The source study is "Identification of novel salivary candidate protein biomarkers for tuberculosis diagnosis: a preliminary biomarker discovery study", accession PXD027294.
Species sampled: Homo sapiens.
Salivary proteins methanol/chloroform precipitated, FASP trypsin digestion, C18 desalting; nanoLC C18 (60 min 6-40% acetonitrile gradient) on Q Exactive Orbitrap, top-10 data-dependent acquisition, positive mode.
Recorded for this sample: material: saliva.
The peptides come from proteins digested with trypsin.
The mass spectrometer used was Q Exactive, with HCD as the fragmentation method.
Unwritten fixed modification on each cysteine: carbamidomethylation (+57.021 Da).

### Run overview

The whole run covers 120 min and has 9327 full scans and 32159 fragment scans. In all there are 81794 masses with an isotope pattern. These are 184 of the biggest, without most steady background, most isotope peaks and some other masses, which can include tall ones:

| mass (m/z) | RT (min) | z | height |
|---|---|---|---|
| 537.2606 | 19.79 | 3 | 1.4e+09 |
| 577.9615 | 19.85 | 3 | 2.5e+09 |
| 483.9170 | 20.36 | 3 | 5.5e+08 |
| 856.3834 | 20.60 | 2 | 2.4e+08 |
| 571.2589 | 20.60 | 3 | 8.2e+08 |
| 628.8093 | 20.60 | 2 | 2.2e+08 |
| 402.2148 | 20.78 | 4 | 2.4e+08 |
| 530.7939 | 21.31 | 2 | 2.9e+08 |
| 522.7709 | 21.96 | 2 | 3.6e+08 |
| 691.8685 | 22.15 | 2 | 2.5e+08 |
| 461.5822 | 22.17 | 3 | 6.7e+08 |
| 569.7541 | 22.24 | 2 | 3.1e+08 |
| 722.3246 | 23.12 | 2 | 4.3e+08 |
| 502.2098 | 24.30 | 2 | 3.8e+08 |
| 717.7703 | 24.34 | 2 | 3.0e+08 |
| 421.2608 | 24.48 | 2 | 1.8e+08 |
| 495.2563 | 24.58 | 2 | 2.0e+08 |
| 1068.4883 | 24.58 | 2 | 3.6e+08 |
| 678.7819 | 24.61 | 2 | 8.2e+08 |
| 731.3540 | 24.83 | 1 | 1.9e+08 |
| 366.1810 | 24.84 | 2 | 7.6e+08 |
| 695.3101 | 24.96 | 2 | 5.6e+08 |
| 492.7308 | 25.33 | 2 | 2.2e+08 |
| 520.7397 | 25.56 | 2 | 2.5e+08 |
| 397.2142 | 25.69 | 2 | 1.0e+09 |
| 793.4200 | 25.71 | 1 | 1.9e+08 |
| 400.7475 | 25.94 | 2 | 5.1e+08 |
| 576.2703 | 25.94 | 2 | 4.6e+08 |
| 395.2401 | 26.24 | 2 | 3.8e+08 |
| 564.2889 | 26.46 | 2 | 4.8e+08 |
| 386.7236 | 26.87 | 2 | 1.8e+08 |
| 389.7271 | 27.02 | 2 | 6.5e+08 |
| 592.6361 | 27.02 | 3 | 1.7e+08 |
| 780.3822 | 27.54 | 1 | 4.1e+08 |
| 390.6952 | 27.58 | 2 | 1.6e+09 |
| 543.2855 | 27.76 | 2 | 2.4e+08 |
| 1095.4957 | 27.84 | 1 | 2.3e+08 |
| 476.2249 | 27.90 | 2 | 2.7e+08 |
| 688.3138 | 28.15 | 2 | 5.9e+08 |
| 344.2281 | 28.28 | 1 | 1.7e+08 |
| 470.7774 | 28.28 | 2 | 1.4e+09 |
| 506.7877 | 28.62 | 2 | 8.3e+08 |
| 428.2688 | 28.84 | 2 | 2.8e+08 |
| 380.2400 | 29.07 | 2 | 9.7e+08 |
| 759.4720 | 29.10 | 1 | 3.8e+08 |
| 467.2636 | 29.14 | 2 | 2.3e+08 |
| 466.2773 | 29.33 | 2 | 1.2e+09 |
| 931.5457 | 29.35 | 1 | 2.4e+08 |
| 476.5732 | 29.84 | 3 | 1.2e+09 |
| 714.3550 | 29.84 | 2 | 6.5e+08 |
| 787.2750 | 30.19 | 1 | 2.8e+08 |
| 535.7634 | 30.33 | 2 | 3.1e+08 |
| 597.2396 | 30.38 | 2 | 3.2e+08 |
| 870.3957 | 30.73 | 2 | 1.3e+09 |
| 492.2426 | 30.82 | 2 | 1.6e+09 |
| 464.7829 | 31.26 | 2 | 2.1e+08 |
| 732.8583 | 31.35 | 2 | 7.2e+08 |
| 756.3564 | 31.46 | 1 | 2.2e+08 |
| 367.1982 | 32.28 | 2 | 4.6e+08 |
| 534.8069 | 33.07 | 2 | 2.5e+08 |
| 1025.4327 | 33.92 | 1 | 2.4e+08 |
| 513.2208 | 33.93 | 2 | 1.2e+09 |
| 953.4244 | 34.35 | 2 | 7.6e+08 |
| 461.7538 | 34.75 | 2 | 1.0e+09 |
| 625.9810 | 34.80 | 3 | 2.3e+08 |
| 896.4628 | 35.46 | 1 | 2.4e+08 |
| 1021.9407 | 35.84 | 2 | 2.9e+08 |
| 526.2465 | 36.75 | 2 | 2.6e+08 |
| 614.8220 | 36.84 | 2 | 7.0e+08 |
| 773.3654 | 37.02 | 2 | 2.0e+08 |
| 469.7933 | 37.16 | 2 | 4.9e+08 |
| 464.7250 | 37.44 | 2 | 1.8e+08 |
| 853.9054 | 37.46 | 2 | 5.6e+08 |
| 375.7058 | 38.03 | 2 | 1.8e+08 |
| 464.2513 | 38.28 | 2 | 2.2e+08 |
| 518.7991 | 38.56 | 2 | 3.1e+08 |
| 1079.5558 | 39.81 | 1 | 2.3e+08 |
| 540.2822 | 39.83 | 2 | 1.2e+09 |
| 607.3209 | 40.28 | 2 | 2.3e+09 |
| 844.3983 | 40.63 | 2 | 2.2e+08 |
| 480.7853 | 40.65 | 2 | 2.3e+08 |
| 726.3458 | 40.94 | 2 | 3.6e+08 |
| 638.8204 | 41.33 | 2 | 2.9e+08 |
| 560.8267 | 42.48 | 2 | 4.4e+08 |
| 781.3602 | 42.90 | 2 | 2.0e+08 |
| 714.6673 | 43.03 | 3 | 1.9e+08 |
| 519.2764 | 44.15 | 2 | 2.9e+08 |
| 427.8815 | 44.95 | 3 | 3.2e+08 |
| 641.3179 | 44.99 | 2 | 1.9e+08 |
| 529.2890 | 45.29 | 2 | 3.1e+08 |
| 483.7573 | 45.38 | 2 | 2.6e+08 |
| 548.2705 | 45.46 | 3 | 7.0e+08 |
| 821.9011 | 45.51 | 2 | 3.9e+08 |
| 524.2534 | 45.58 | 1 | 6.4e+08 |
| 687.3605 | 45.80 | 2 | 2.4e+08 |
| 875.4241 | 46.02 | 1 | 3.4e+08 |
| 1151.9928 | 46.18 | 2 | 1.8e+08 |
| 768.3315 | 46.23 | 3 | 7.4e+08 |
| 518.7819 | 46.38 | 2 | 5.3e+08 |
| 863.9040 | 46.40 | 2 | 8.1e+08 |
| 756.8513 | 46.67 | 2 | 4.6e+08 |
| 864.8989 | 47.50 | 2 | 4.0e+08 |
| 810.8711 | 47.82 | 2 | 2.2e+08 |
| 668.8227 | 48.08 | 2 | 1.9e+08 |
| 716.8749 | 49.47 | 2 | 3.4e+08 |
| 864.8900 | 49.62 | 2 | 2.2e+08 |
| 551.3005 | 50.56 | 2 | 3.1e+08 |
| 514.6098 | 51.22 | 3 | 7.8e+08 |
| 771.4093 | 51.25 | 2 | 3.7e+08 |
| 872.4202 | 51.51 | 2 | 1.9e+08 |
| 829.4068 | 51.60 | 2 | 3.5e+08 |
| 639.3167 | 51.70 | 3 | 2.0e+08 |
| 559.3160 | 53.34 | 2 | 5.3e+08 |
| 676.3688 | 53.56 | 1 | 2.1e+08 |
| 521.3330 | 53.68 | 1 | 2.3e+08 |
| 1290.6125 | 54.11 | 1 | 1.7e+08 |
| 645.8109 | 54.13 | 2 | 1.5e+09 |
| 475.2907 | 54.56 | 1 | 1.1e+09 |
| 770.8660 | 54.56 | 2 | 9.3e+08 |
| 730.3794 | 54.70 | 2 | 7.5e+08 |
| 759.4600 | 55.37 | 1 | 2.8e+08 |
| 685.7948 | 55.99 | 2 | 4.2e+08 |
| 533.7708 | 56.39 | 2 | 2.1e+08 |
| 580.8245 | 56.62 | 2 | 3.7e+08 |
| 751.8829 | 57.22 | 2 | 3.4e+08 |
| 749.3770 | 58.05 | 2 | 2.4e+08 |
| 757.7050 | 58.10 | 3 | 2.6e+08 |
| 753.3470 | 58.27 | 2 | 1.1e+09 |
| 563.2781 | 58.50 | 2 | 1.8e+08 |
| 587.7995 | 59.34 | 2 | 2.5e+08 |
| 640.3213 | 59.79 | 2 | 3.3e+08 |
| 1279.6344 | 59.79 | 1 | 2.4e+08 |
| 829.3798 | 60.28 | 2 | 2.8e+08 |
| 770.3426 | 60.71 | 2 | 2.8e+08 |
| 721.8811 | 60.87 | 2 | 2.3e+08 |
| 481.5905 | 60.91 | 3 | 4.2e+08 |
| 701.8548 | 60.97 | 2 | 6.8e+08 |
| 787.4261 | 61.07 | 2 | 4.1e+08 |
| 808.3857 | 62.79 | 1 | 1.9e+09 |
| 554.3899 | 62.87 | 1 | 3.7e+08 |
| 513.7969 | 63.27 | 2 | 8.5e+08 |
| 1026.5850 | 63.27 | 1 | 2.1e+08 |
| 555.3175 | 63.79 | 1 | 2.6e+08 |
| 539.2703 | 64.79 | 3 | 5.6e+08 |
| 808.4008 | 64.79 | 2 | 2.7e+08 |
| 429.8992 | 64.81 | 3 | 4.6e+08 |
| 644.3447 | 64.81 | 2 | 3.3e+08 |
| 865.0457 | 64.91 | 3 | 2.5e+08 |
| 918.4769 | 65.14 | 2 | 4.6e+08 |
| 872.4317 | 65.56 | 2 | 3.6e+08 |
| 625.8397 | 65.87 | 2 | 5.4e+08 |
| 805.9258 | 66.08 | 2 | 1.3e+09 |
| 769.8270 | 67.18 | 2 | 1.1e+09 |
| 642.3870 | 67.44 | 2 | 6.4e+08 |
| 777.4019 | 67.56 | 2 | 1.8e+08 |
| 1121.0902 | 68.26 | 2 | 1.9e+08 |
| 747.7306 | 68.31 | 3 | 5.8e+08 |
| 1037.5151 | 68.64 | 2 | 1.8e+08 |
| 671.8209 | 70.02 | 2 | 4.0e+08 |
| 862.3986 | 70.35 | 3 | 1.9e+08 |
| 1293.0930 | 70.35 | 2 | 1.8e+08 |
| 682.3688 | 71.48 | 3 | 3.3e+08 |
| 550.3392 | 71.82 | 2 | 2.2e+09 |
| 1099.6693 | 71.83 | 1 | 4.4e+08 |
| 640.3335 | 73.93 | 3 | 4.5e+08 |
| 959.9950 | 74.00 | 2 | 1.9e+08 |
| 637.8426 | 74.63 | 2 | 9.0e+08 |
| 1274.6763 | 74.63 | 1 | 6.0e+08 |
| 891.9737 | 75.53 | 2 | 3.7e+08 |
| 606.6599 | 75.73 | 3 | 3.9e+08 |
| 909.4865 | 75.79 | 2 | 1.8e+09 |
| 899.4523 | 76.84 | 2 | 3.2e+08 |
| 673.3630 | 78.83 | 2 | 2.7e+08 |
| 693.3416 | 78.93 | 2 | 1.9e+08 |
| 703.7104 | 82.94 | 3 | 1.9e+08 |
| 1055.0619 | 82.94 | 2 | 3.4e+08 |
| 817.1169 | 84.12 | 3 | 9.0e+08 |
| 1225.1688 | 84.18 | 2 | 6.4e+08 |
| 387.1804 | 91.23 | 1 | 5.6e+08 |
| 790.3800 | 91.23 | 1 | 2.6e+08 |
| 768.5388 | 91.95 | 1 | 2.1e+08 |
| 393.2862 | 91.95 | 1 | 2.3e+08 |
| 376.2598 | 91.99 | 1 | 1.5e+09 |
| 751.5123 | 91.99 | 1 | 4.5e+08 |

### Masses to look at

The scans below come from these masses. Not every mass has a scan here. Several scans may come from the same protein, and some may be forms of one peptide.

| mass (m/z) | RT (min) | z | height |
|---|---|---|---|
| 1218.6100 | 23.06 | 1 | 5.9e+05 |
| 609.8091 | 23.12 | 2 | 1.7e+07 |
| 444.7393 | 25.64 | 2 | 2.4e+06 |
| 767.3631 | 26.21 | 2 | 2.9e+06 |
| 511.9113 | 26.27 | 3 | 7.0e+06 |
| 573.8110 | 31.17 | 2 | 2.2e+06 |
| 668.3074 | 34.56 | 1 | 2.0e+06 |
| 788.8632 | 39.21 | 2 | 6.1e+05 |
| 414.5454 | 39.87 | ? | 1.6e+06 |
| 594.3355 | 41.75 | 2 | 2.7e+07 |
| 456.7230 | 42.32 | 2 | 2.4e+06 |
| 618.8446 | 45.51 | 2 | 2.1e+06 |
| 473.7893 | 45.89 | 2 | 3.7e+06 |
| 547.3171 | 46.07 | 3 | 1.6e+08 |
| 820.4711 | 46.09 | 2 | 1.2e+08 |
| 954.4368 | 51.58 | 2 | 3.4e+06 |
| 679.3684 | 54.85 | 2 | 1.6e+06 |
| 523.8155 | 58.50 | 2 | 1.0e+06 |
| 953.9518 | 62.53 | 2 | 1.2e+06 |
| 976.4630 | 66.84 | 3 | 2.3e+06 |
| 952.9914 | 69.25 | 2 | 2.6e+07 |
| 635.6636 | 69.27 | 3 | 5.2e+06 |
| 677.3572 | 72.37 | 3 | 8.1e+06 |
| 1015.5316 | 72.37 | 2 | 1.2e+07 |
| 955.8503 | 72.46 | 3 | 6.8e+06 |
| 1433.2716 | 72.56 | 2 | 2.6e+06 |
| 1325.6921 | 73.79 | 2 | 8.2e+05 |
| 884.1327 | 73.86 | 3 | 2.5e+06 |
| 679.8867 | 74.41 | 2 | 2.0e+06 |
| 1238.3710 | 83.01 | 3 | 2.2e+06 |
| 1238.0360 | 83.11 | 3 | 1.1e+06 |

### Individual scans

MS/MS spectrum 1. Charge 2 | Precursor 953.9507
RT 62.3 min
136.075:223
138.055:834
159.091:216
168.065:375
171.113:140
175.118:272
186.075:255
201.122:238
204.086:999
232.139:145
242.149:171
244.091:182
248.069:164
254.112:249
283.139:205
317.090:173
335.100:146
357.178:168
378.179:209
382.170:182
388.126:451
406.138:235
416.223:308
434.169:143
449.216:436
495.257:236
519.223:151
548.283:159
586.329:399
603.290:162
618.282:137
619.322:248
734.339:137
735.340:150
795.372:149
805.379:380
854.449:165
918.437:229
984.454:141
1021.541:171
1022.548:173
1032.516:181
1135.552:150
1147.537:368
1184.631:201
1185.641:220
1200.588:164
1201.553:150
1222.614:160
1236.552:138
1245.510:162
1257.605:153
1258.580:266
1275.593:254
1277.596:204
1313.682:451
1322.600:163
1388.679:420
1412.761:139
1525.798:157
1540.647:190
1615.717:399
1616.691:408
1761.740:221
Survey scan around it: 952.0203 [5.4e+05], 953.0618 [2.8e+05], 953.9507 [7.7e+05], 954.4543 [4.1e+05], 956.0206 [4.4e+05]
What each peak is: 378.179 [y3], 449.216 [y4], 548.283 [y5], 619.322 [y6], 805.379 [y8], 1032.516 [y10], 1147.537 [y11], 1275.593 [y12], 1388.679 [y13], 248.069 [b2], 335.100 [b3], 406.138 [b4], 519.223 [b5], 201.122 [y2-NH3], 317.090 [b3-H2O], 388.126 [b4-H2O], 242.149 [internal AVA], 357.178 [internal LQD]
ID: SCSALLQDNIADAVACAK
Confidence: 0.99

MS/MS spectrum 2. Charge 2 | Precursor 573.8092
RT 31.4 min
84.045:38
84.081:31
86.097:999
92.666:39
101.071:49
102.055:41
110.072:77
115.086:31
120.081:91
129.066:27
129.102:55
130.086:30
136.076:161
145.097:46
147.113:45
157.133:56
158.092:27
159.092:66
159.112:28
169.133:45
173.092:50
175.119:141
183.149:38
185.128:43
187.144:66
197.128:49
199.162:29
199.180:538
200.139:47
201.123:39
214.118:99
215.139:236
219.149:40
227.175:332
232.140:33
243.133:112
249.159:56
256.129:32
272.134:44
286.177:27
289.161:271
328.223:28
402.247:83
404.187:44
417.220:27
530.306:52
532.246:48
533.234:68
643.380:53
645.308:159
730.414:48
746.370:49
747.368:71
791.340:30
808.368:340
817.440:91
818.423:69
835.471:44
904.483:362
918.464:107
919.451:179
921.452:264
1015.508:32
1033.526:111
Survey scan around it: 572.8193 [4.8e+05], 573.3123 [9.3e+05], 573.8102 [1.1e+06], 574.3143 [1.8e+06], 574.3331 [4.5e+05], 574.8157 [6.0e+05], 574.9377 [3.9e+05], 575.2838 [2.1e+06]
What each peak is: 175.119 [y1], 232.140 [y2], 402.247 [y4], 530.306 [y5], 643.380 [y6], 730.414 [y7], 817.440 [y8], 904.483 [y9], 1033.526 [y10], 243.133 [b2], 158.092 [y1-NH3], 1015.508 [y10-H2O], 215.139 [a2], 84.045 [imm(E-H2O)], 86.097 [imm(L/I)], 101.071 [imm(Q)], 102.055 [imm(E)]
ID: IESSSLQGLGR
Confidence: 0.95

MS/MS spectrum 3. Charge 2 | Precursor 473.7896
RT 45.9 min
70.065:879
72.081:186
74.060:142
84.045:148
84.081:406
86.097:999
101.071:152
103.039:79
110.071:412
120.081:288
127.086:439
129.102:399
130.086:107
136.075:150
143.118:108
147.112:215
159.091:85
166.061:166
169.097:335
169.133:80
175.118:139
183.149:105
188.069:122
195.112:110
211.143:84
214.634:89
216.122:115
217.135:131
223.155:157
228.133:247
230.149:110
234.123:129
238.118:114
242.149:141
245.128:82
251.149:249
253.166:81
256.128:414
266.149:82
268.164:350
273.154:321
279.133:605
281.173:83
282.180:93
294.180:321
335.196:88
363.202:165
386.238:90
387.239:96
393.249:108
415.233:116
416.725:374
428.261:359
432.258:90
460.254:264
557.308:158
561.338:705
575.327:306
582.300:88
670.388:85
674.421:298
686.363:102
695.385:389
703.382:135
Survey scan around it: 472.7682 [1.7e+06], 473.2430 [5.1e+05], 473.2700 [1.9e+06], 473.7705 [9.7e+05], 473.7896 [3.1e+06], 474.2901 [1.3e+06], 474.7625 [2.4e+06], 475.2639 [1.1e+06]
What each peak is: 147.112 [y1], 294.180 [y2], 393.249 [y3], 561.338 [y5], 281.173 [y5++], 674.421 [y6], 273.154 [b2], 386.238 [b3], 242.149 [b4++], 129.102 [y1-H2O], 130.086 [y1-NH3], 256.128 [b2-NH3], 74.060 [a1], 268.164 [internal PAV], 282.180 [internal IPA], 415.233 [internal PAVF], 70.065 [imm(P)], 72.081 [imm(V)], 84.081 [imm(K-NH3)], 86.097 [imm(L/I)], 120.081 [imm(F)]
ID: TK(carb)IPAVFK
Confidence: 0.85

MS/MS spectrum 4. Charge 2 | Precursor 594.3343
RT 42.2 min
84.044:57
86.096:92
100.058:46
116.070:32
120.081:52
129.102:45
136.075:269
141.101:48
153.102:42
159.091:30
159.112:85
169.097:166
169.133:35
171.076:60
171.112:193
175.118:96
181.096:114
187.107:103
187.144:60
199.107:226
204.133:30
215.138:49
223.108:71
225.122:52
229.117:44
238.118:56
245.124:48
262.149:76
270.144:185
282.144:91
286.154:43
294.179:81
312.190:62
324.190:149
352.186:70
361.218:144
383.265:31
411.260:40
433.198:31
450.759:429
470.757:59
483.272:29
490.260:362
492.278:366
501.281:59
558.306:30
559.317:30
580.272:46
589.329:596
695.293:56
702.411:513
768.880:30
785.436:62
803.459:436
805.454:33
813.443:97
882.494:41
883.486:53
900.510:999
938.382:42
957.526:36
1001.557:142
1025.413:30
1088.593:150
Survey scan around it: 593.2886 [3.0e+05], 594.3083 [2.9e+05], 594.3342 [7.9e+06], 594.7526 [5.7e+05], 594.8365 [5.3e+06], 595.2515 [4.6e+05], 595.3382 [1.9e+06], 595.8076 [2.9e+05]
What each peak is: 175.118 [y1], 262.149 [y2], 361.218 [y3], 490.260 [y4], 589.329 [y5], 702.411 [y6], 803.459 [y7], 900.510 [y8], 450.759 [y8++], 1001.557 [y9], 501.281 [y9++], 1088.593 [y10], 187.107 [b2], 245.124 [y2-NH3], 882.494 [y8-H2O], 883.486 [y8-NH3], 492.278 [y9-H2O++], 169.097 [b2-H2O], 270.144 [b3-H2O], 159.112 [a2], 171.112 [internal TP-CO], 181.096 [internal TP-H2O], 187.144 [internal TL-CO], 199.107 [internal TP], 215.138 [internal TL], 229.117 [internal VE], 294.179 [internal PTL-H2O], 312.190 [internal PTL], 411.260 [internal PTLV], 84.044 [imm(E-H2O)], 86.096 [imm(L/I)]
ID: VSTPTLVEVSR
Confidence: 0.99

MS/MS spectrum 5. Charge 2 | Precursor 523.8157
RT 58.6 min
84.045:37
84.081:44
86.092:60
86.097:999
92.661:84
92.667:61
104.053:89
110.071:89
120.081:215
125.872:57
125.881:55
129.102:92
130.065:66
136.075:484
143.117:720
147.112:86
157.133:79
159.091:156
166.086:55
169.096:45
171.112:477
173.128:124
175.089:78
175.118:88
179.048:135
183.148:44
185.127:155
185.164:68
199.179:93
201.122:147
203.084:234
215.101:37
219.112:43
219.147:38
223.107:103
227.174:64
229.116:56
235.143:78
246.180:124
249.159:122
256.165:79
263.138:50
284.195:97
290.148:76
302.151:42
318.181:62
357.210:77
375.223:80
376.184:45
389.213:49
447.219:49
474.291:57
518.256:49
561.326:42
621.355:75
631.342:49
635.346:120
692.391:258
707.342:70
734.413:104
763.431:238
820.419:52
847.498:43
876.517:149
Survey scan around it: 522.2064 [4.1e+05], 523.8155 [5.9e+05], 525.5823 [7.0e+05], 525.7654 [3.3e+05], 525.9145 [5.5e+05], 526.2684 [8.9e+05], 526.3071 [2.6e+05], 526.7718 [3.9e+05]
What each peak is: 147.112 [y1], 246.180 [y2], 375.223 [y3], 474.291 [y4], 621.355 [y5], 692.391 [y6], 763.431 [y7], 876.517 [y8], 171.112 [b2], 284.195 [b3], 129.102 [y1-H2O], 357.210 [y3-H2O], 143.117 [a2], 157.133 [internal LA-CO], 185.127 [internal LA], 201.122 [internal VE-CO], 219.112 [internal AF], 229.116 [internal VE], 256.165 [internal LAA], 290.148 [internal AAF], 318.181 [internal AFV], 376.184 [internal FVE], 389.213 [internal AAFV], 447.219 [internal AFVE], 84.045 [imm(E-H2O)], 84.081 [imm(K-NH3)], 86.097 [imm(L/I)], 120.081 [imm(F)]
ID: AVLAAFVEVK
Confidence: 0.99

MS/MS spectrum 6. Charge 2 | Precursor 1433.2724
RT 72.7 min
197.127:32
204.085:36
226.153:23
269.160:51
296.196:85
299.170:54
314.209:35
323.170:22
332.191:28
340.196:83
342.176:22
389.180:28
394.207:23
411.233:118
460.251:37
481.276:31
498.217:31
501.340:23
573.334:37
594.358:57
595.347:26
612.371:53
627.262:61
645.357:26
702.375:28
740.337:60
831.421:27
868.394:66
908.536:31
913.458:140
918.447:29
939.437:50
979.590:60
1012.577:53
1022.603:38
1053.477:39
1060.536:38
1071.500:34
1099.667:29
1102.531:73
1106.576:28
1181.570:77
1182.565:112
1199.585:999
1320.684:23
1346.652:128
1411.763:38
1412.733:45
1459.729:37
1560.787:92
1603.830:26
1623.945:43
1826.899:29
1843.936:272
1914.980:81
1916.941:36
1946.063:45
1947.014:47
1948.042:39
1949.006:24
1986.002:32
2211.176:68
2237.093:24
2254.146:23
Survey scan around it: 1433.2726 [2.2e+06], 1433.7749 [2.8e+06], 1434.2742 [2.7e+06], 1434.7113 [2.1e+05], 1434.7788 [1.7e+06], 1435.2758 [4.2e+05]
What each peak is: 332.191 [y3], 460.251 [y4], 573.334 [y5], 702.375 [y6], 831.421 [y7], 918.447 [y8], 1102.531 [y10], 1199.585 [y11], 1346.652 [y12], 1459.729 [y13], 1560.787 [y14], 1181.570 [y11-H2O], 1182.565 [y11-NH3], 226.153 [internal PK], 296.196 [internal TVL-H2O], 299.170 [internal LGQ], 314.209 [internal TVL], 411.233 [internal GQPK], 498.217 [internal PPSSE], 627.262 [internal PPSSEE]
ID: VTVLGQPKANPTVTLFPPSSEELQANK
Confidence: 0.85

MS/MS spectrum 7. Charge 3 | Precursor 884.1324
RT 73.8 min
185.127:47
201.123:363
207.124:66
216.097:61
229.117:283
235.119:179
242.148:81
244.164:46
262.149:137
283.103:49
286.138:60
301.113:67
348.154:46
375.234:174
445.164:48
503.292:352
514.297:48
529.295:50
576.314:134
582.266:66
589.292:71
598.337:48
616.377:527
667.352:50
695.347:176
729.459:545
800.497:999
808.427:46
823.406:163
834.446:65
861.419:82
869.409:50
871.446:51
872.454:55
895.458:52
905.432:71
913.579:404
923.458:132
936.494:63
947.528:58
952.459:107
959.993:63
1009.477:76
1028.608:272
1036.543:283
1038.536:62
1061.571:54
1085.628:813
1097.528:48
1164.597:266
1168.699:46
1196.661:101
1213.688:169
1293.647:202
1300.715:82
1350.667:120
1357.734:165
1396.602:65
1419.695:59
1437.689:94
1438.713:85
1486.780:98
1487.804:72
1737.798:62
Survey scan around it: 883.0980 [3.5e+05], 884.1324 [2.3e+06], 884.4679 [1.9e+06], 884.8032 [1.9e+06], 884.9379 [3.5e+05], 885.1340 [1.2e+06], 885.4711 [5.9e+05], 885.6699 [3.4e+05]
What each peak is: 262.149 [y2], 375.234 [y3], 503.292 [y4], 616.377 [y5], 729.459 [y6], 800.497 [y7], 913.579 [y8], 1028.608 [y9], 1085.628 [y10], 1213.688 [y11], 1300.715 [y12], 1357.734 [y13], 1486.780 [y14], 229.117 [b2], 576.314 [b5], 923.458 [b8], 1036.543 [b9], 1164.597 [b10], 1293.647 [b11], 1350.667 [b12], 1437.689 [b13], 1737.798 [b16], 869.409 [b16++], 1196.661 [y11-NH3], 598.337 [y11-H2O++], 1419.695 [b13-H2O], 952.459 [b18-H2O++], 201.123 [a2], 895.458 [a8], 185.127 [internal IA], 207.124 [internal PH-CO], 216.097 [internal SQ], 235.119 [internal PH], 242.148 [internal LQ], 286.138 [internal GDI], 301.113 [internal QGD], 348.154 [internal PSY], 582.266 [internal PHPSY], 589.292 [internal PSYLQ], 695.347 [internal PHPSYL]
ID: DIIPHPSYLQEGSQGDIALLQLSR
Confidence: 0.99

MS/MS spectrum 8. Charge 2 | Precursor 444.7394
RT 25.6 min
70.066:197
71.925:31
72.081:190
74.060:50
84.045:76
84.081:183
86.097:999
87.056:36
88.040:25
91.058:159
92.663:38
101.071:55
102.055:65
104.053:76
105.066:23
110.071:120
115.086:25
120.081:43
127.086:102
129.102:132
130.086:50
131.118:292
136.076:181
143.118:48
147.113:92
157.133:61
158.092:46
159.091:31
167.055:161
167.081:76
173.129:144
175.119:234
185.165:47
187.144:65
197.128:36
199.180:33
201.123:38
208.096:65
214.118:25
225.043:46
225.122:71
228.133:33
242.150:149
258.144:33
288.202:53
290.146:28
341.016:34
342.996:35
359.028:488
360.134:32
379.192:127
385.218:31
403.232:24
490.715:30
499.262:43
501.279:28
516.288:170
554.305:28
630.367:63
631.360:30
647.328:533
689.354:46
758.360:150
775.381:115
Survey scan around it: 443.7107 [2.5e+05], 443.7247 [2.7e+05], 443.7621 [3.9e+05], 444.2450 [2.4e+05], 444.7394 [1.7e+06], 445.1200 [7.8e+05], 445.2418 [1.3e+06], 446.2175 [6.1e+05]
What each peak is: 175.119 [y1], 288.202 [y2], 516.288 [y4], 647.328 [y5], 775.381 [y6], 242.150 [b2], 158.092 [y1-NH3], 385.218 [y3-NH3], 499.262 [y4-NH3], 758.360 [y6-NH3], 225.122 [b2-NH3], 360.134 [internal MNN], 84.045 [imm(Q-NH3)], 86.097 [imm(L/I)], 87.056 [imm(N)], 101.071 [imm(Q)], 104.053 [imm(M)]
ID: LQMNNLR
Confidence: 0.98

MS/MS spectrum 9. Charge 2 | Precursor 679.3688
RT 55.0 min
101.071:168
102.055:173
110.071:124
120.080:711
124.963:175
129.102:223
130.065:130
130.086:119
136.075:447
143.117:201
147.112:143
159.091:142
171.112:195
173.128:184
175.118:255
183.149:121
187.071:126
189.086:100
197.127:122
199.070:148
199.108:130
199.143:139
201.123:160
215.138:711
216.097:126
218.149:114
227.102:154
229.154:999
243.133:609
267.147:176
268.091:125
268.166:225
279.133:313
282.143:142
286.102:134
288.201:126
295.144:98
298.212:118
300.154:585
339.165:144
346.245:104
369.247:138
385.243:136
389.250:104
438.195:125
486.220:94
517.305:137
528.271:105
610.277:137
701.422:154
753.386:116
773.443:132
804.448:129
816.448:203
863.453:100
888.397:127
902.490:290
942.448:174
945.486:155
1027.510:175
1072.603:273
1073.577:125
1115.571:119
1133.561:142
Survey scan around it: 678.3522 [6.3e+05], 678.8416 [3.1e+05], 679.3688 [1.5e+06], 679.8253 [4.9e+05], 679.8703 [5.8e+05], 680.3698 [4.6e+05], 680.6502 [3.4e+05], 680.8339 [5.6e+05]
What each peak is: 147.112 [y1], 218.149 [y2], 389.250 [y3], 517.305 [y4], 701.422 [y6], 816.448 [y7], 945.486 [y8], 243.133 [b2], 300.154 [b3], 129.102 [y1-H2O], 130.086 [y1-NH3], 201.123 [y2-NH3], 282.143 [b3-H2O], 215.138 [a2], 101.071 [imm(Q)], 102.055 [imm(E)]
ID: LEGLEDALQK(carb)AK
Confidence: 0.90

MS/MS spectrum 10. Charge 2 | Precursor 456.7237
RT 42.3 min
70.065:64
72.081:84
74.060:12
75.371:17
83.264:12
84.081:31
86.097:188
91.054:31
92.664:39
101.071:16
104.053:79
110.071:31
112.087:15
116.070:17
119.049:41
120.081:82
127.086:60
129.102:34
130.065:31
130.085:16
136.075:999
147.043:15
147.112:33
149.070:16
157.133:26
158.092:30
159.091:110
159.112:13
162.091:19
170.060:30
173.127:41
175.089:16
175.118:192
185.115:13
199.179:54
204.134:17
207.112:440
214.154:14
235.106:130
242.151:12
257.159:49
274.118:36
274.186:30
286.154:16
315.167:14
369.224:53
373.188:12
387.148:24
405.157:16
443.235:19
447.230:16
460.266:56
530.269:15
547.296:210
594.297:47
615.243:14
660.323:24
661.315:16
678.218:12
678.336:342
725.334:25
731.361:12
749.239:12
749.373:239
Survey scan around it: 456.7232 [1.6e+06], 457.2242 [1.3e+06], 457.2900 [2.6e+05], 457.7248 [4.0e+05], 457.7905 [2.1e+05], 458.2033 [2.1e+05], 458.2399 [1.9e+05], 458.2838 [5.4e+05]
What each peak is: 175.118 [y1], 274.186 [y2], 460.266 [y3], 547.296 [y4], 678.336 [y5], 749.373 [y6], 235.106 [b2], 158.092 [y1-NH3], 257.159 [y2-NH3], 443.235 [y3-NH3], 530.269 [y4-NH3], 660.323 [y5-H2O], 661.315 [y5-NH3], 731.361 [y6-H2O], 207.112 [a2], 274.118 [internal SW], 286.154 [internal WV], 373.188 [internal SWV], 387.148 [internal MSW-H2O], 405.157 [internal MSW], 72.081 [imm(V)], 104.053 [imm(M)], 112.087 [imm(R-NH3)], 136.075 [imm(Y)], 159.091 [imm(W)]
ID: YAMSWVR
Confidence: 0.99

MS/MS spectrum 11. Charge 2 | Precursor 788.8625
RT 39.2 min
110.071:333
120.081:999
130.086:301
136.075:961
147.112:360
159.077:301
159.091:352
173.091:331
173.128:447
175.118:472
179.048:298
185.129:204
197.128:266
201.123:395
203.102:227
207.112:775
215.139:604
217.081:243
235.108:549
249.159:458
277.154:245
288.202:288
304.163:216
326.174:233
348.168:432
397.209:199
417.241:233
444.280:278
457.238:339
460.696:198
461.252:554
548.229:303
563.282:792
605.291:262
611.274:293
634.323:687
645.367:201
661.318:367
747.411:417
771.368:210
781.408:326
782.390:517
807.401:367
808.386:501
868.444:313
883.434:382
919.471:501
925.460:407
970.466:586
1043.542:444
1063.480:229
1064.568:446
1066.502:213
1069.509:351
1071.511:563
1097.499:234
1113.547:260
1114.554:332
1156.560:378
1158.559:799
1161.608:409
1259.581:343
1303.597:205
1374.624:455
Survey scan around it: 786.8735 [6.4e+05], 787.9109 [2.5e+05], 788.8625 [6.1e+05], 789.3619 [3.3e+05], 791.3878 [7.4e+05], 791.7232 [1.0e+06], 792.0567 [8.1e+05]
What each peak is: 175.118 [y1], 288.202 [y2], 417.241 [y3], 782.390 [y6], 883.434 [y7], 970.466 [y8], 1071.511 [y9], 1158.559 [y10], 1259.581 [y11], 1374.624 [y12], 203.102 [b2], 136.075 [imm(Y)]
ID: TTDTSTSTAYMELR
Confidence: 0.99

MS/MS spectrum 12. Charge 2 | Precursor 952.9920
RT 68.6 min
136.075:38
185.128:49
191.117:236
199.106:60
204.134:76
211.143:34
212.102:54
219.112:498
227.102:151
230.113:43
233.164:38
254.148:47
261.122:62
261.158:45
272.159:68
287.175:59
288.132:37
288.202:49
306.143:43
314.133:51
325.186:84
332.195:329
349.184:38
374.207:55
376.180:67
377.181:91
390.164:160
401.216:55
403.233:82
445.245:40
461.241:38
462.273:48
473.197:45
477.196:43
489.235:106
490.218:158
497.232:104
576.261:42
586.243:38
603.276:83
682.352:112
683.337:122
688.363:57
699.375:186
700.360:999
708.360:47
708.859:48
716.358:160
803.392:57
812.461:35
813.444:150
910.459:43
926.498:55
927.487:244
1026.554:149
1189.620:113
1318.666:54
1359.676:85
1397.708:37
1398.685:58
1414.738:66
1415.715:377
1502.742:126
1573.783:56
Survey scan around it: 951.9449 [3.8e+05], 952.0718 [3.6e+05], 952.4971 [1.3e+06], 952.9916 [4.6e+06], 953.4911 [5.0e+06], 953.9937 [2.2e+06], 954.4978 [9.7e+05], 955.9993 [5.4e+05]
What each peak is: 204.134 [y2], 376.180 [y4], 700.360 [y7], 813.444 [y8], 927.487 [y9], 1026.554 [y10], 1189.620 [y11], 1318.666 [y12], 1415.715 [y13], 708.360 [y13++], 1502.742 [y14], 1573.783 [y15], 219.112 [b2], 332.195 [b3], 403.233 [b4], 716.358 [b7], 473.197 [y5-NH3], 683.337 [y7-NH3], 910.459 [y9-NH3], 1397.708 [y13-H2O], 1398.685 [y13-NH3], 191.117 [a2], 688.363 [a7], 185.128 [internal LA], 199.106 [internal PE-CO], 211.143 [internal LP], 227.102 [internal PE], 233.164 [internal FL-CO], 254.148 [internal LAS-H2O], 261.158 [internal FL], 272.159 [internal LAS], 314.133 [internal SPE], 325.186 [internal NLP], 377.181 [internal YVN], 390.164 [internal PEY], 477.196 [internal SPEY], 489.235 [internal PEYV], 497.232 [internal PINGN(deam)], 603.276 [internal PEYVN], 136.075 [imm(Y)], 708.859 [y13++ 13C]
ID: AFLASPEYVNLPINGN(deam)GK
Confidence: 0.98

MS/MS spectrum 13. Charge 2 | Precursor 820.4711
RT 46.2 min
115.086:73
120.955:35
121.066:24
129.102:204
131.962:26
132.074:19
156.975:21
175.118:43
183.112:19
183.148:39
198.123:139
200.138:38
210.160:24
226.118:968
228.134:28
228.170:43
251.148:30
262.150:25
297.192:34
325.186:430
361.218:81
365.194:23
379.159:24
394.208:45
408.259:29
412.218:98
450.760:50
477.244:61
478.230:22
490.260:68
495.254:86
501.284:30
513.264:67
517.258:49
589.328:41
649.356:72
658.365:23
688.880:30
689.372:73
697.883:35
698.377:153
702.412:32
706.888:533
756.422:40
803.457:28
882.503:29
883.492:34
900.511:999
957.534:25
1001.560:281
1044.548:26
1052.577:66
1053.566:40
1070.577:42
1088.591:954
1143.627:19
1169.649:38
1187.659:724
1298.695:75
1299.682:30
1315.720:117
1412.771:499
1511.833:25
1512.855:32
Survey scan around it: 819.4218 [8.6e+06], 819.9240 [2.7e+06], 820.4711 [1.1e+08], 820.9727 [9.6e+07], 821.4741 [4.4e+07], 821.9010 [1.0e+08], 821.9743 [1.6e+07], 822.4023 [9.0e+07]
Relative to scan 4, the neutral mass is about 452.27 Da heavier. Shared peaks include scan 4's y5, y6, y7, y8, y8++, y9, y9++ and y10.
What each peak is: 175.118 [y1], 262.150 [y2], 361.218 [y3], 490.260 [y4], 589.328 [y5], 702.412 [y6], 803.457 [y7], 900.511 [y8], 450.760 [y8++], 1001.560 [y9], 501.284 [y9++], 1088.591 [y10], 1187.659 [y11], 1315.720 [y12], 658.365 [y12++], 1412.771 [y13], 706.888 [y13++], 1511.833 [y14], 756.422 [y14++], 228.170 [b2], 882.503 [y8-H2O], 883.492 [y8-NH3], 1070.577 [y10-H2O], 1169.649 [y11-H2O], 1298.695 [y12-NH3], 649.356 [y12-H2O++], 697.883 [y13-H2O++], 698.377 [y13-NH3++], 210.160 [b2-H2O], 198.123 [internal PQ-CO], 200.138 [internal QV-CO], 226.118 [internal PQ], 228.134 [internal QV], 325.186 [internal VPQ], 412.218 [internal PQVS], 513.264 [internal PQVST]
ID: KVPQVSTPTLVEVSR
Confidence: 0.99

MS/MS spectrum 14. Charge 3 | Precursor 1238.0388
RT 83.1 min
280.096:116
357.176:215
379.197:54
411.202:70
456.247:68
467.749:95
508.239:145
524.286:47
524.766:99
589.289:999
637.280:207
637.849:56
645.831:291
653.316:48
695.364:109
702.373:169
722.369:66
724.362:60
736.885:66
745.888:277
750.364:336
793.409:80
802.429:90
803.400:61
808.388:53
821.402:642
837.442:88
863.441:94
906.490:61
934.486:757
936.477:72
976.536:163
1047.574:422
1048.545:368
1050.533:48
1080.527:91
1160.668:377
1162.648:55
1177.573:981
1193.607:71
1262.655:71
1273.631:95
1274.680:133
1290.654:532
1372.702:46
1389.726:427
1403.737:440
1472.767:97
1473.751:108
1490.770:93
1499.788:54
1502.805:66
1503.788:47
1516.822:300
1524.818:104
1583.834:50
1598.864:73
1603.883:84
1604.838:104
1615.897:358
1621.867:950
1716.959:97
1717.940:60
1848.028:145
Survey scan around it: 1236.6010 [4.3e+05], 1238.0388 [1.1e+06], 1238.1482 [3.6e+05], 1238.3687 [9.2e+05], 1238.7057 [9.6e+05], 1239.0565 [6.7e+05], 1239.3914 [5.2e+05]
What each peak is: none made
ID: unassigned

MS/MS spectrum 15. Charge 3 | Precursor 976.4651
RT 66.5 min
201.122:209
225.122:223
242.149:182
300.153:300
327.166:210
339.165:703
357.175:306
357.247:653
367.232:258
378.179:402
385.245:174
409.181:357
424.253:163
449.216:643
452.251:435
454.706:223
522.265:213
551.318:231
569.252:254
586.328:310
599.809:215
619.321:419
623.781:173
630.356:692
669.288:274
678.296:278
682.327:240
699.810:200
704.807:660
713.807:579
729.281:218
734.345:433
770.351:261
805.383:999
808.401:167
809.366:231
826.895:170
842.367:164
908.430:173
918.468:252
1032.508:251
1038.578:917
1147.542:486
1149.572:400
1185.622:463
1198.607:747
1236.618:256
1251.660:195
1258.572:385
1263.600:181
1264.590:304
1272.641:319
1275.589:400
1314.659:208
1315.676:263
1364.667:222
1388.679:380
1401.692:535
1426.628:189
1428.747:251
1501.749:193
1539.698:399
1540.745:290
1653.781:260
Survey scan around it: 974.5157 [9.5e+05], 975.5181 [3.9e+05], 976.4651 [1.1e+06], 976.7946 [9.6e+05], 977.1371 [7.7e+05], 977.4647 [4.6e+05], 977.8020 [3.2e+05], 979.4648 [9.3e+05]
Relative to scan 1, the neutral mass is about 1020.49 Da heavier. Recurring here: that scan's y3, y4, y6, y8, y10, y11, y12 and y13. Moved by the same mass: that scan's b4 to 1426.628 (b14 here), b5 to 1539.698 (b15 here).
What each peak is: 378.179 [y3], 449.216 [y4], 619.321 [y6], 734.345 [y7], 805.383 [y8], 918.468 [y9], 1032.508 [y10], 1147.542 [y11], 1275.589 [y12], 1388.679 [y13], 1501.749 [y14], 327.166 [b4], 454.706 [b9++], 678.296 [b13++], 1426.628 [b14], 713.807 [b14++], 1539.698 [b15], 770.351 [b15++], 826.895 [b16++], 201.122 [y2-NH3], 1258.572 [y12-NH3], 522.265 [b6-H2O], 669.288 [b13-H2O++], 704.807 [b14-H2O++], 242.149 [internal LQ], 300.153 [internal IAD], 357.175 [internal LQD], 385.245 [internal SALL]
ID: TPGAVNACHLSCSALLQDNIADAVACAK
Confidence: 0.99

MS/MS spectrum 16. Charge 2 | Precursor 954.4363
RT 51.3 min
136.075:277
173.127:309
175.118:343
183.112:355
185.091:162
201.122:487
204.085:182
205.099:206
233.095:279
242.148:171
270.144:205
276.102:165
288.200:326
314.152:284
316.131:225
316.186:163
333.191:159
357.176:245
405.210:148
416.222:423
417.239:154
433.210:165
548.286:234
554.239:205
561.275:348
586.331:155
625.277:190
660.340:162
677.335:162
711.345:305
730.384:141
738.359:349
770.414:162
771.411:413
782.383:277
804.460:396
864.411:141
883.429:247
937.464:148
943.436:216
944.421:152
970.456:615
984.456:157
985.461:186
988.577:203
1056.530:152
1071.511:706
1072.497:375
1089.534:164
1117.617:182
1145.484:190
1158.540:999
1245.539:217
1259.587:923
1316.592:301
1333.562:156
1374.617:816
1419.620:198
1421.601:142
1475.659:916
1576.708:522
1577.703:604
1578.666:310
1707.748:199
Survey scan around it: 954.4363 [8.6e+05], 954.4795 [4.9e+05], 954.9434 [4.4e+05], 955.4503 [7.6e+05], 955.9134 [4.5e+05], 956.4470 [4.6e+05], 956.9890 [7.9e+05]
Against scan 11, the neutral mass is about 331.15 Da heavier. Shared peaks include that scan's y3, y6, y7, y8, y9, y10, y11 and y12.
What each peak is: 175.118 [y1], 288.200 [y2], 417.239 [y3], 548.286 [y4], 711.345 [y5], 782.383 [y6], 883.429 [y7], 970.456 [y8], 1071.511 [y9], 1158.540 [y10], 1259.587 [y11], 1374.617 [y12], 1475.659 [y13], 1576.708 [y14], 1707.748 [y15], 201.122 [b2], 433.210 [b4], 183.112 [b2-H2O], 314.152 [b3-H2O], 173.127 [a2], 205.099 [internal TM-CO], 233.095 [internal TM], 136.075 [imm(Y)], 1577.703 [y14 13C]
ID: VTMTTDTSTSTAYMELR
Confidence: 0.99

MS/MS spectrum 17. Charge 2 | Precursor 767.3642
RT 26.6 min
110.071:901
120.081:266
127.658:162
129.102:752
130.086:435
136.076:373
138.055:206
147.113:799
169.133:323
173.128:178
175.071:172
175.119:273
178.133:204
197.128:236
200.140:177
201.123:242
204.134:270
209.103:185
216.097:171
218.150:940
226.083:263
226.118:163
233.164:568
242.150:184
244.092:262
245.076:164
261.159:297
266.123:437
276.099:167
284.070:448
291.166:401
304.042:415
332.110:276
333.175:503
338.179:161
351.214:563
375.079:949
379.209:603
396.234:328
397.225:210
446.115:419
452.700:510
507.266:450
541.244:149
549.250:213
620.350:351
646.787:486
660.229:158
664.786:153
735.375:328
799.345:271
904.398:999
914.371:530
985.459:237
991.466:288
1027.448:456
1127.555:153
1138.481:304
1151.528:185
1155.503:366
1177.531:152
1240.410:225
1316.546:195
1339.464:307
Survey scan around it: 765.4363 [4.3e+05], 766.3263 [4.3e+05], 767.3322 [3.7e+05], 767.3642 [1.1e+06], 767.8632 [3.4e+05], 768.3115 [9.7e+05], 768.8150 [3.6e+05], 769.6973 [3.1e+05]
What each peak is: 147.113 [y1], 218.150 [y2], 333.175 [y3], 549.250 [y5], 799.345 [y7], 914.371 [y8], 1027.448 [y9], 1155.503 [y10], 646.787 [y11++], 242.150 [b3], 379.209 [b4], 507.266 [b5], 620.350 [b6], 735.375 [b7], 985.459 [b9], 129.102 [y1-H2O], 130.086 [y1-NH3], 200.140 [y2-H2O], 201.123 [y2-NH3], 1138.481 [y10-NH3], 351.214 [a4], 266.123 [internal GAH], 332.110 [internal SED], 110.071 [imm(H)], 136.076 [imm(Y)]
ID: LGAHQLDSYSEDAK
Confidence: 0.99

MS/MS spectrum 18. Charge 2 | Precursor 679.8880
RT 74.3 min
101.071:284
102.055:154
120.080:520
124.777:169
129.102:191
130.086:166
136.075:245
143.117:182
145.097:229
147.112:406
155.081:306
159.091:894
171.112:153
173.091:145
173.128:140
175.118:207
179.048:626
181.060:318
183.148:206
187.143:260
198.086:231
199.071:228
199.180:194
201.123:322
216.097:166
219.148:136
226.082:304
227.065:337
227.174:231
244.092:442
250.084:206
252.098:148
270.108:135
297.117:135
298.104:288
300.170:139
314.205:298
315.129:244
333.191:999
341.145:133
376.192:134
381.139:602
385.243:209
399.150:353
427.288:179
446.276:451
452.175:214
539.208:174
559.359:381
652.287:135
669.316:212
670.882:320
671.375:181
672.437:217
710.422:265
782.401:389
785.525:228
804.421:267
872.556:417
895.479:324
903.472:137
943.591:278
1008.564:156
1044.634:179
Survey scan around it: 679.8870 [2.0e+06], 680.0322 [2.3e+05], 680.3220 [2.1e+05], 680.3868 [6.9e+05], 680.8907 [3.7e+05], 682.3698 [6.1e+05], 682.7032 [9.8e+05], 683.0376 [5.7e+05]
What each peak is: 147.112 [y1], 333.191 [y2], 446.276 [y3], 559.359 [y4], 672.437 [y5], 785.525 [y6], 872.556 [y7], 943.591 [y8], 1044.634 [y9], 244.092 [b2], 315.129 [b3], 129.102 [y1-H2O], 130.086 [y1-NH3], 226.082 [b2-H2O], 227.065 [b2-NH3], 297.117 [b3-H2O], 298.104 [b3-NH3], 399.150 [b4-NH3], 669.316 [b7-H2O], 782.401 [b8-H2O], 895.479 [b9-H2O], 1008.564 [b10-H2O], 101.071 [a1], 216.097 [a2], 670.882 [p-H2O++], 671.375 [p-NH3++], 145.097 [internal AT-CO], 155.081 [internal AT-H2O], 173.091 [internal AT], 173.128 [internal SL-CO], 199.180 [internal LI-CO], 201.123 [internal SL], 227.174 [internal LI], 300.170 [internal LW], 314.205 [internal SLI], 385.243 [internal ASLI], 427.288 [internal SLIL], 159.091 [imm(W)]
ID: QDATASLILLWK
Confidence: 0.99

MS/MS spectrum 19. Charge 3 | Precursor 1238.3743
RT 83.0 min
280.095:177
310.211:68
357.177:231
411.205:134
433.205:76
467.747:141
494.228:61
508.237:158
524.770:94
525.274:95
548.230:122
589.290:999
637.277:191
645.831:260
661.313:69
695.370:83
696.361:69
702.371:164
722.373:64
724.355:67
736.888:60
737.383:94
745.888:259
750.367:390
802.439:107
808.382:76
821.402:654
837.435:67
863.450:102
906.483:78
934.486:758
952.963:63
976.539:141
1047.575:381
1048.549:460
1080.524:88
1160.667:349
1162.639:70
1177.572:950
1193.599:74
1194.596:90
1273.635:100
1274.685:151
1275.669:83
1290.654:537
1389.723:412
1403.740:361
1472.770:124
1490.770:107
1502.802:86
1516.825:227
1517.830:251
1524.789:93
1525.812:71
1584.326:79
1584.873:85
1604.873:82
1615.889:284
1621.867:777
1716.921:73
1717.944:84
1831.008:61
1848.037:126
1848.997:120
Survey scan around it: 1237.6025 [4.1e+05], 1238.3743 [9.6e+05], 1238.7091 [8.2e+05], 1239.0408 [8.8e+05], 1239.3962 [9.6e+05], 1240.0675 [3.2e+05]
What each peak is: none made
ID: no confident match

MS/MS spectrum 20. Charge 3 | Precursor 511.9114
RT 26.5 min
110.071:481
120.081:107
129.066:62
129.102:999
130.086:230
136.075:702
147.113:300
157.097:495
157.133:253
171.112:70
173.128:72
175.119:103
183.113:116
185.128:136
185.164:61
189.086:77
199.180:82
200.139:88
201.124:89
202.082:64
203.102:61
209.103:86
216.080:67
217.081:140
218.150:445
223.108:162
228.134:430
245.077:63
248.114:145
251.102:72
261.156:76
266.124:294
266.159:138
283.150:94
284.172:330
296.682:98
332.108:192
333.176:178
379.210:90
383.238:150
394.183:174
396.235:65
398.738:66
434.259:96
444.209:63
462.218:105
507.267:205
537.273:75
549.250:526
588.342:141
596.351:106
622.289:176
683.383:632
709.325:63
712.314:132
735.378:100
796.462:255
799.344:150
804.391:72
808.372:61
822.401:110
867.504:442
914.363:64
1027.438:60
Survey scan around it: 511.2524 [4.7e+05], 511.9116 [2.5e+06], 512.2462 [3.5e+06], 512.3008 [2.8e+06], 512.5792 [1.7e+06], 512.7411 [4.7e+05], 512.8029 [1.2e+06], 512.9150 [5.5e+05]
The same neutral mass as scan 17, at another charge and at about the same time. Shared peaks include that scan's b5, b7, y1, y2, y3, y5, y7 and y8.
What each peak is: 147.113 [y1], 218.150 [y2], 333.176 [y3], 462.218 [y4], 549.250 [y5], 712.314 [y6], 799.344 [y7], 914.363 [y8], 171.112 [b2], 379.210 [b4], 507.267 [b5], 735.378 [b7], 822.401 [b8], 129.102 [y1-H2O], 130.086 [y1-NH3], 200.139 [y2-H2O], 201.124 [y2-NH3], 444.209 [y4-H2O], 266.124 [y5-H2O++], 804.391 [b8-H2O], 332.108 [internal SED], 394.183 [internal GAHQ], 110.071 [imm(H)], 136.075 [imm(Y)]
ID: LGAHQLDSYSEDAK
Confidence: 0.99

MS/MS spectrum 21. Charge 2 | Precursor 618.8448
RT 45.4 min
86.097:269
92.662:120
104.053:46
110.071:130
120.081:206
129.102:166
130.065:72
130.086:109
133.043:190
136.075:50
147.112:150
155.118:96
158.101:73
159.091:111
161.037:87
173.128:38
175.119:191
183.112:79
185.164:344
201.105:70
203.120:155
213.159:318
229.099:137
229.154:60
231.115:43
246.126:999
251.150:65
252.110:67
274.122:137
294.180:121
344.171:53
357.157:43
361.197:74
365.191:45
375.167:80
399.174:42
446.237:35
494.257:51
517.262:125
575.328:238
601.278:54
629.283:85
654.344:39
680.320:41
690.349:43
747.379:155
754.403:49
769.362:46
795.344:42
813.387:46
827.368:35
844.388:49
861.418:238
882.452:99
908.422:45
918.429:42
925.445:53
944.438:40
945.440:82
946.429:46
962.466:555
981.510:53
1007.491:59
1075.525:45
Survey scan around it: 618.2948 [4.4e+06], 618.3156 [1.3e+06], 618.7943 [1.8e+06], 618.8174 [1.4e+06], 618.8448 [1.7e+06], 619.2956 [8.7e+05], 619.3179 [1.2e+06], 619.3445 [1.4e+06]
What each peak is: none made
ID: unidentified

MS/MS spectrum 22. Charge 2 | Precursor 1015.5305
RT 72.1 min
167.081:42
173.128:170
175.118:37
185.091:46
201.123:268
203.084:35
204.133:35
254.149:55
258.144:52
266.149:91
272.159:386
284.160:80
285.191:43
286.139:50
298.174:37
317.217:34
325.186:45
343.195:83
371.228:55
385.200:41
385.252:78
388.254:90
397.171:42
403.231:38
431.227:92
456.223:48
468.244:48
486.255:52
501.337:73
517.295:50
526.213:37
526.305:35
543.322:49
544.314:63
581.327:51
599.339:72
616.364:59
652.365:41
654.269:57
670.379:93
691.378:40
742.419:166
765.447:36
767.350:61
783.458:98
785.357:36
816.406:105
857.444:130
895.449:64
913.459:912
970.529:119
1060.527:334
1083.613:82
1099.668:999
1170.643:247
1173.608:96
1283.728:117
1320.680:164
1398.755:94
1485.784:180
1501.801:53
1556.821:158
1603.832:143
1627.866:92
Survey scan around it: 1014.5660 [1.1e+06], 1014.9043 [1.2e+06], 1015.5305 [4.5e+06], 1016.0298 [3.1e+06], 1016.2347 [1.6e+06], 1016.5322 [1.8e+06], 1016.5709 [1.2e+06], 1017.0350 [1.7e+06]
What each peak is: 175.118 [y1], 385.252 [y3], 543.322 [y5], 742.419 [y7], 857.444 [y8], 970.529 [y9], 1083.613 [y10], 1170.643 [y11], 1283.728 [y12], 1398.755 [y13], 1485.784 [y14], 1556.821 [y15], 1627.866 [y16], 201.123 [b2], 272.159 [b3], 1060.527 [b11], 1173.608 [b12], 254.149 [b3-H2O], 456.223 [b5-H2O], 173.128 [a2], 203.084 [internal AM]
ID: SLAMAASDISLLDAQSAPLR
Confidence: 0.99

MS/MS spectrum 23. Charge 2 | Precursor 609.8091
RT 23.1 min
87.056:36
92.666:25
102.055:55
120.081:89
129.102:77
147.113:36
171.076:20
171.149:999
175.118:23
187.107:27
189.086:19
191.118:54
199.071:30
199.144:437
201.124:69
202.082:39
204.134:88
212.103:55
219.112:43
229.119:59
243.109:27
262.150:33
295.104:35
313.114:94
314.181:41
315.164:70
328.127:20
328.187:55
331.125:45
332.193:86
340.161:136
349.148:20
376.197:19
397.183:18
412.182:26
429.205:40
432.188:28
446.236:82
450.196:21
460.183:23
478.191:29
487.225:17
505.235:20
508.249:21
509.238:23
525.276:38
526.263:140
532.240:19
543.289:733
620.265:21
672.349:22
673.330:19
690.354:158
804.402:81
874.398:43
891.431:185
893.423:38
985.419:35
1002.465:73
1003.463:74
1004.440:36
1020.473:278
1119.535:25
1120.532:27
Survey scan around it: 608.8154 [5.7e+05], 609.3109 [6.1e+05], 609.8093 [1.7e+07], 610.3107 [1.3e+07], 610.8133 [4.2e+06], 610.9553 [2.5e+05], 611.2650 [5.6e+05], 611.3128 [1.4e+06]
What each peak is: 147.113 [y1], 204.134 [y2], 332.193 [y3], 446.236 [y4], 543.289 [y5], 690.354 [y6], 804.402 [y7], 891.431 [y8], 1020.473 [y9], 1119.535 [y10], 199.144 [b2], 328.187 [b3], 129.102 [y1-H2O], 187.107 [y2-NH3], 314.181 [y3-H2O], 315.164 [y3-NH3], 429.205 [y4-NH3], 526.263 [y5-NH3], 673.330 [y6-NH3], 874.398 [y8-NH3], 1002.465 [y9-H2O], 171.149 [a2], 201.124 [internal VE-CO], 202.082 [internal SN], 212.103 [internal PN], 229.119 [internal VE], 243.109 [internal NQ], 313.114 [internal ESN-H2O], 331.125 [internal ESN], 340.161 [internal PNQ], 349.148 [internal SNF], 397.183 [internal PNQG], 478.191 [internal ESNF], 87.056 [imm(N)], 102.055 [imm(E)], 120.081 [imm(F)], 1003.463 [y9-H2O 13C], 1120.532 [y10 13C]
ID: VVESNFPNQGK
Confidence: 0.99

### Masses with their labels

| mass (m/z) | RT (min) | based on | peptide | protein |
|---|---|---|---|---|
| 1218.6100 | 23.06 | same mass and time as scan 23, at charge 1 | VVESNFPNQGK | a variant or close relative of CA6 |
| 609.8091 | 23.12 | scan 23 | VVESNFPNQGK | a variant or close relative of CA6 |
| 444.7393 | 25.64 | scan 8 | LQMNNLR | IGHV3-38 |
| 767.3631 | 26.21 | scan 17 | LGAHQLDSYSEDAK | PRSS8 |
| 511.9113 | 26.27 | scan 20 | LGAHQLDSYSEDAK | PRSS8 |
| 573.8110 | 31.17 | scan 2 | IESSSLQGLGR | EGF |
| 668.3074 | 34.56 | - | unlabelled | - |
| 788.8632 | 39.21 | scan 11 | TTDTSTSTAYMELR | IGHV1-18 |
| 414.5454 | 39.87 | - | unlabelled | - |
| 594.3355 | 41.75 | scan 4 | VSTPTLVEVSR | ALB |
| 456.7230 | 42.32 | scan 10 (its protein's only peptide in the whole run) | YAMSWVR | IGHV3-23 (or a close relative) (rests on one peptide) |
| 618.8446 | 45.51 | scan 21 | unlabelled | - |
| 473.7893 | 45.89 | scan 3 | TK(carb)IPAVFK | LGB of Bos taurus, a contaminant |
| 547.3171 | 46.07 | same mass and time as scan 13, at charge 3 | KVPQVSTPTLVEVSR | ALB |
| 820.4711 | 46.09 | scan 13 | KVPQVSTPTLVEVSR | ALB |
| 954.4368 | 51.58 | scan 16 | VTMTTDTSTSTAYMELR | IGHV1-18 |
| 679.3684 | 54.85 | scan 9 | LEGLEDALQK(carb)AK | KRT6A (or a close relative), a contaminant |
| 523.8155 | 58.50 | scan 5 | AVLAAFVEVK | CA6 |
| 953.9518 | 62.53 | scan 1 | SCSALLQDNIADAVACAK | LYZ |
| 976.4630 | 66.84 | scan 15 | TPGAVNACHLSCSALLQDNIADAVACAK | LYZ |
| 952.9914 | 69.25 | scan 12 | AFLASPEYVNLPINGN(deam)GK | GSTP1 |
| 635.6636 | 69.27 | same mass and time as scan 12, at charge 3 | AFLASPEYVNLPINGN(deam)GK | GSTP1 |
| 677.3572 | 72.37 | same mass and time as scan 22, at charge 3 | SLAMAASDISLLDAQSAPLR | LGB of Bos taurus, a contaminant |
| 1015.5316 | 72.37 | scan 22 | SLAMAASDISLLDAQSAPLR | LGB of Bos taurus, a contaminant |
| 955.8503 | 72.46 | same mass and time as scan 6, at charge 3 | VTVLGQPKANPTVTLFPPSSEELQANK | Immunoglobulin lambda-1 light chain (P0DOX8) (or a close relative) |
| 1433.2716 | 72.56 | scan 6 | VTVLGQPKANPTVTLFPPSSEELQANK | Immunoglobulin lambda-1 light chain (P0DOX8) (or a close relative) |
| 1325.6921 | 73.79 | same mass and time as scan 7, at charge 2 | DIIPHPSYLQEGSQGDIALLQLSR | PRSS8 |
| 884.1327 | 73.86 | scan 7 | DIIPHPSYLQEGSQGDIALLQLSR | PRSS8 |
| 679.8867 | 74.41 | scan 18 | QDATASLILLWK | DNER |
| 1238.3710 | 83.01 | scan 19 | unlabelled | - |
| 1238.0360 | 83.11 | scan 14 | unlabelled | - |

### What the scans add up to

- Scans 1 and 15: 2 peptides of Lysozyme C (LYZ, P61626). These scans cover residues 88-115 of its 148 residues.
- Scans 3 and 22: 2 peptides of Beta-lactoglobulin (LGB, P02754, Bos taurus), a common contaminant. These scans cover residues 37-56 and 92-99 of its 178 residues.
- Scans 4 and 13: 2 peptides of Albumin (ALB, P02768). These scans cover residues 438-452 of its 609 residues.
- Scans 5 and 23: 2 peptides of Carbonic anhydrase 6 (CA6, P23280) or of its close relatives.
- Scans 7, 17 and 20: 2 peptides of Prostasin (PRSS8, Q16651). These scans cover residues 100-113 and 119-142 of its 343 residues.
- Scans 11 and 16: 2 peptides of Immunoglobulin heavy variable 1-18 (IGHV1-18, A0A0C4DH31). These scans cover residues 87-103 of its 117 residues.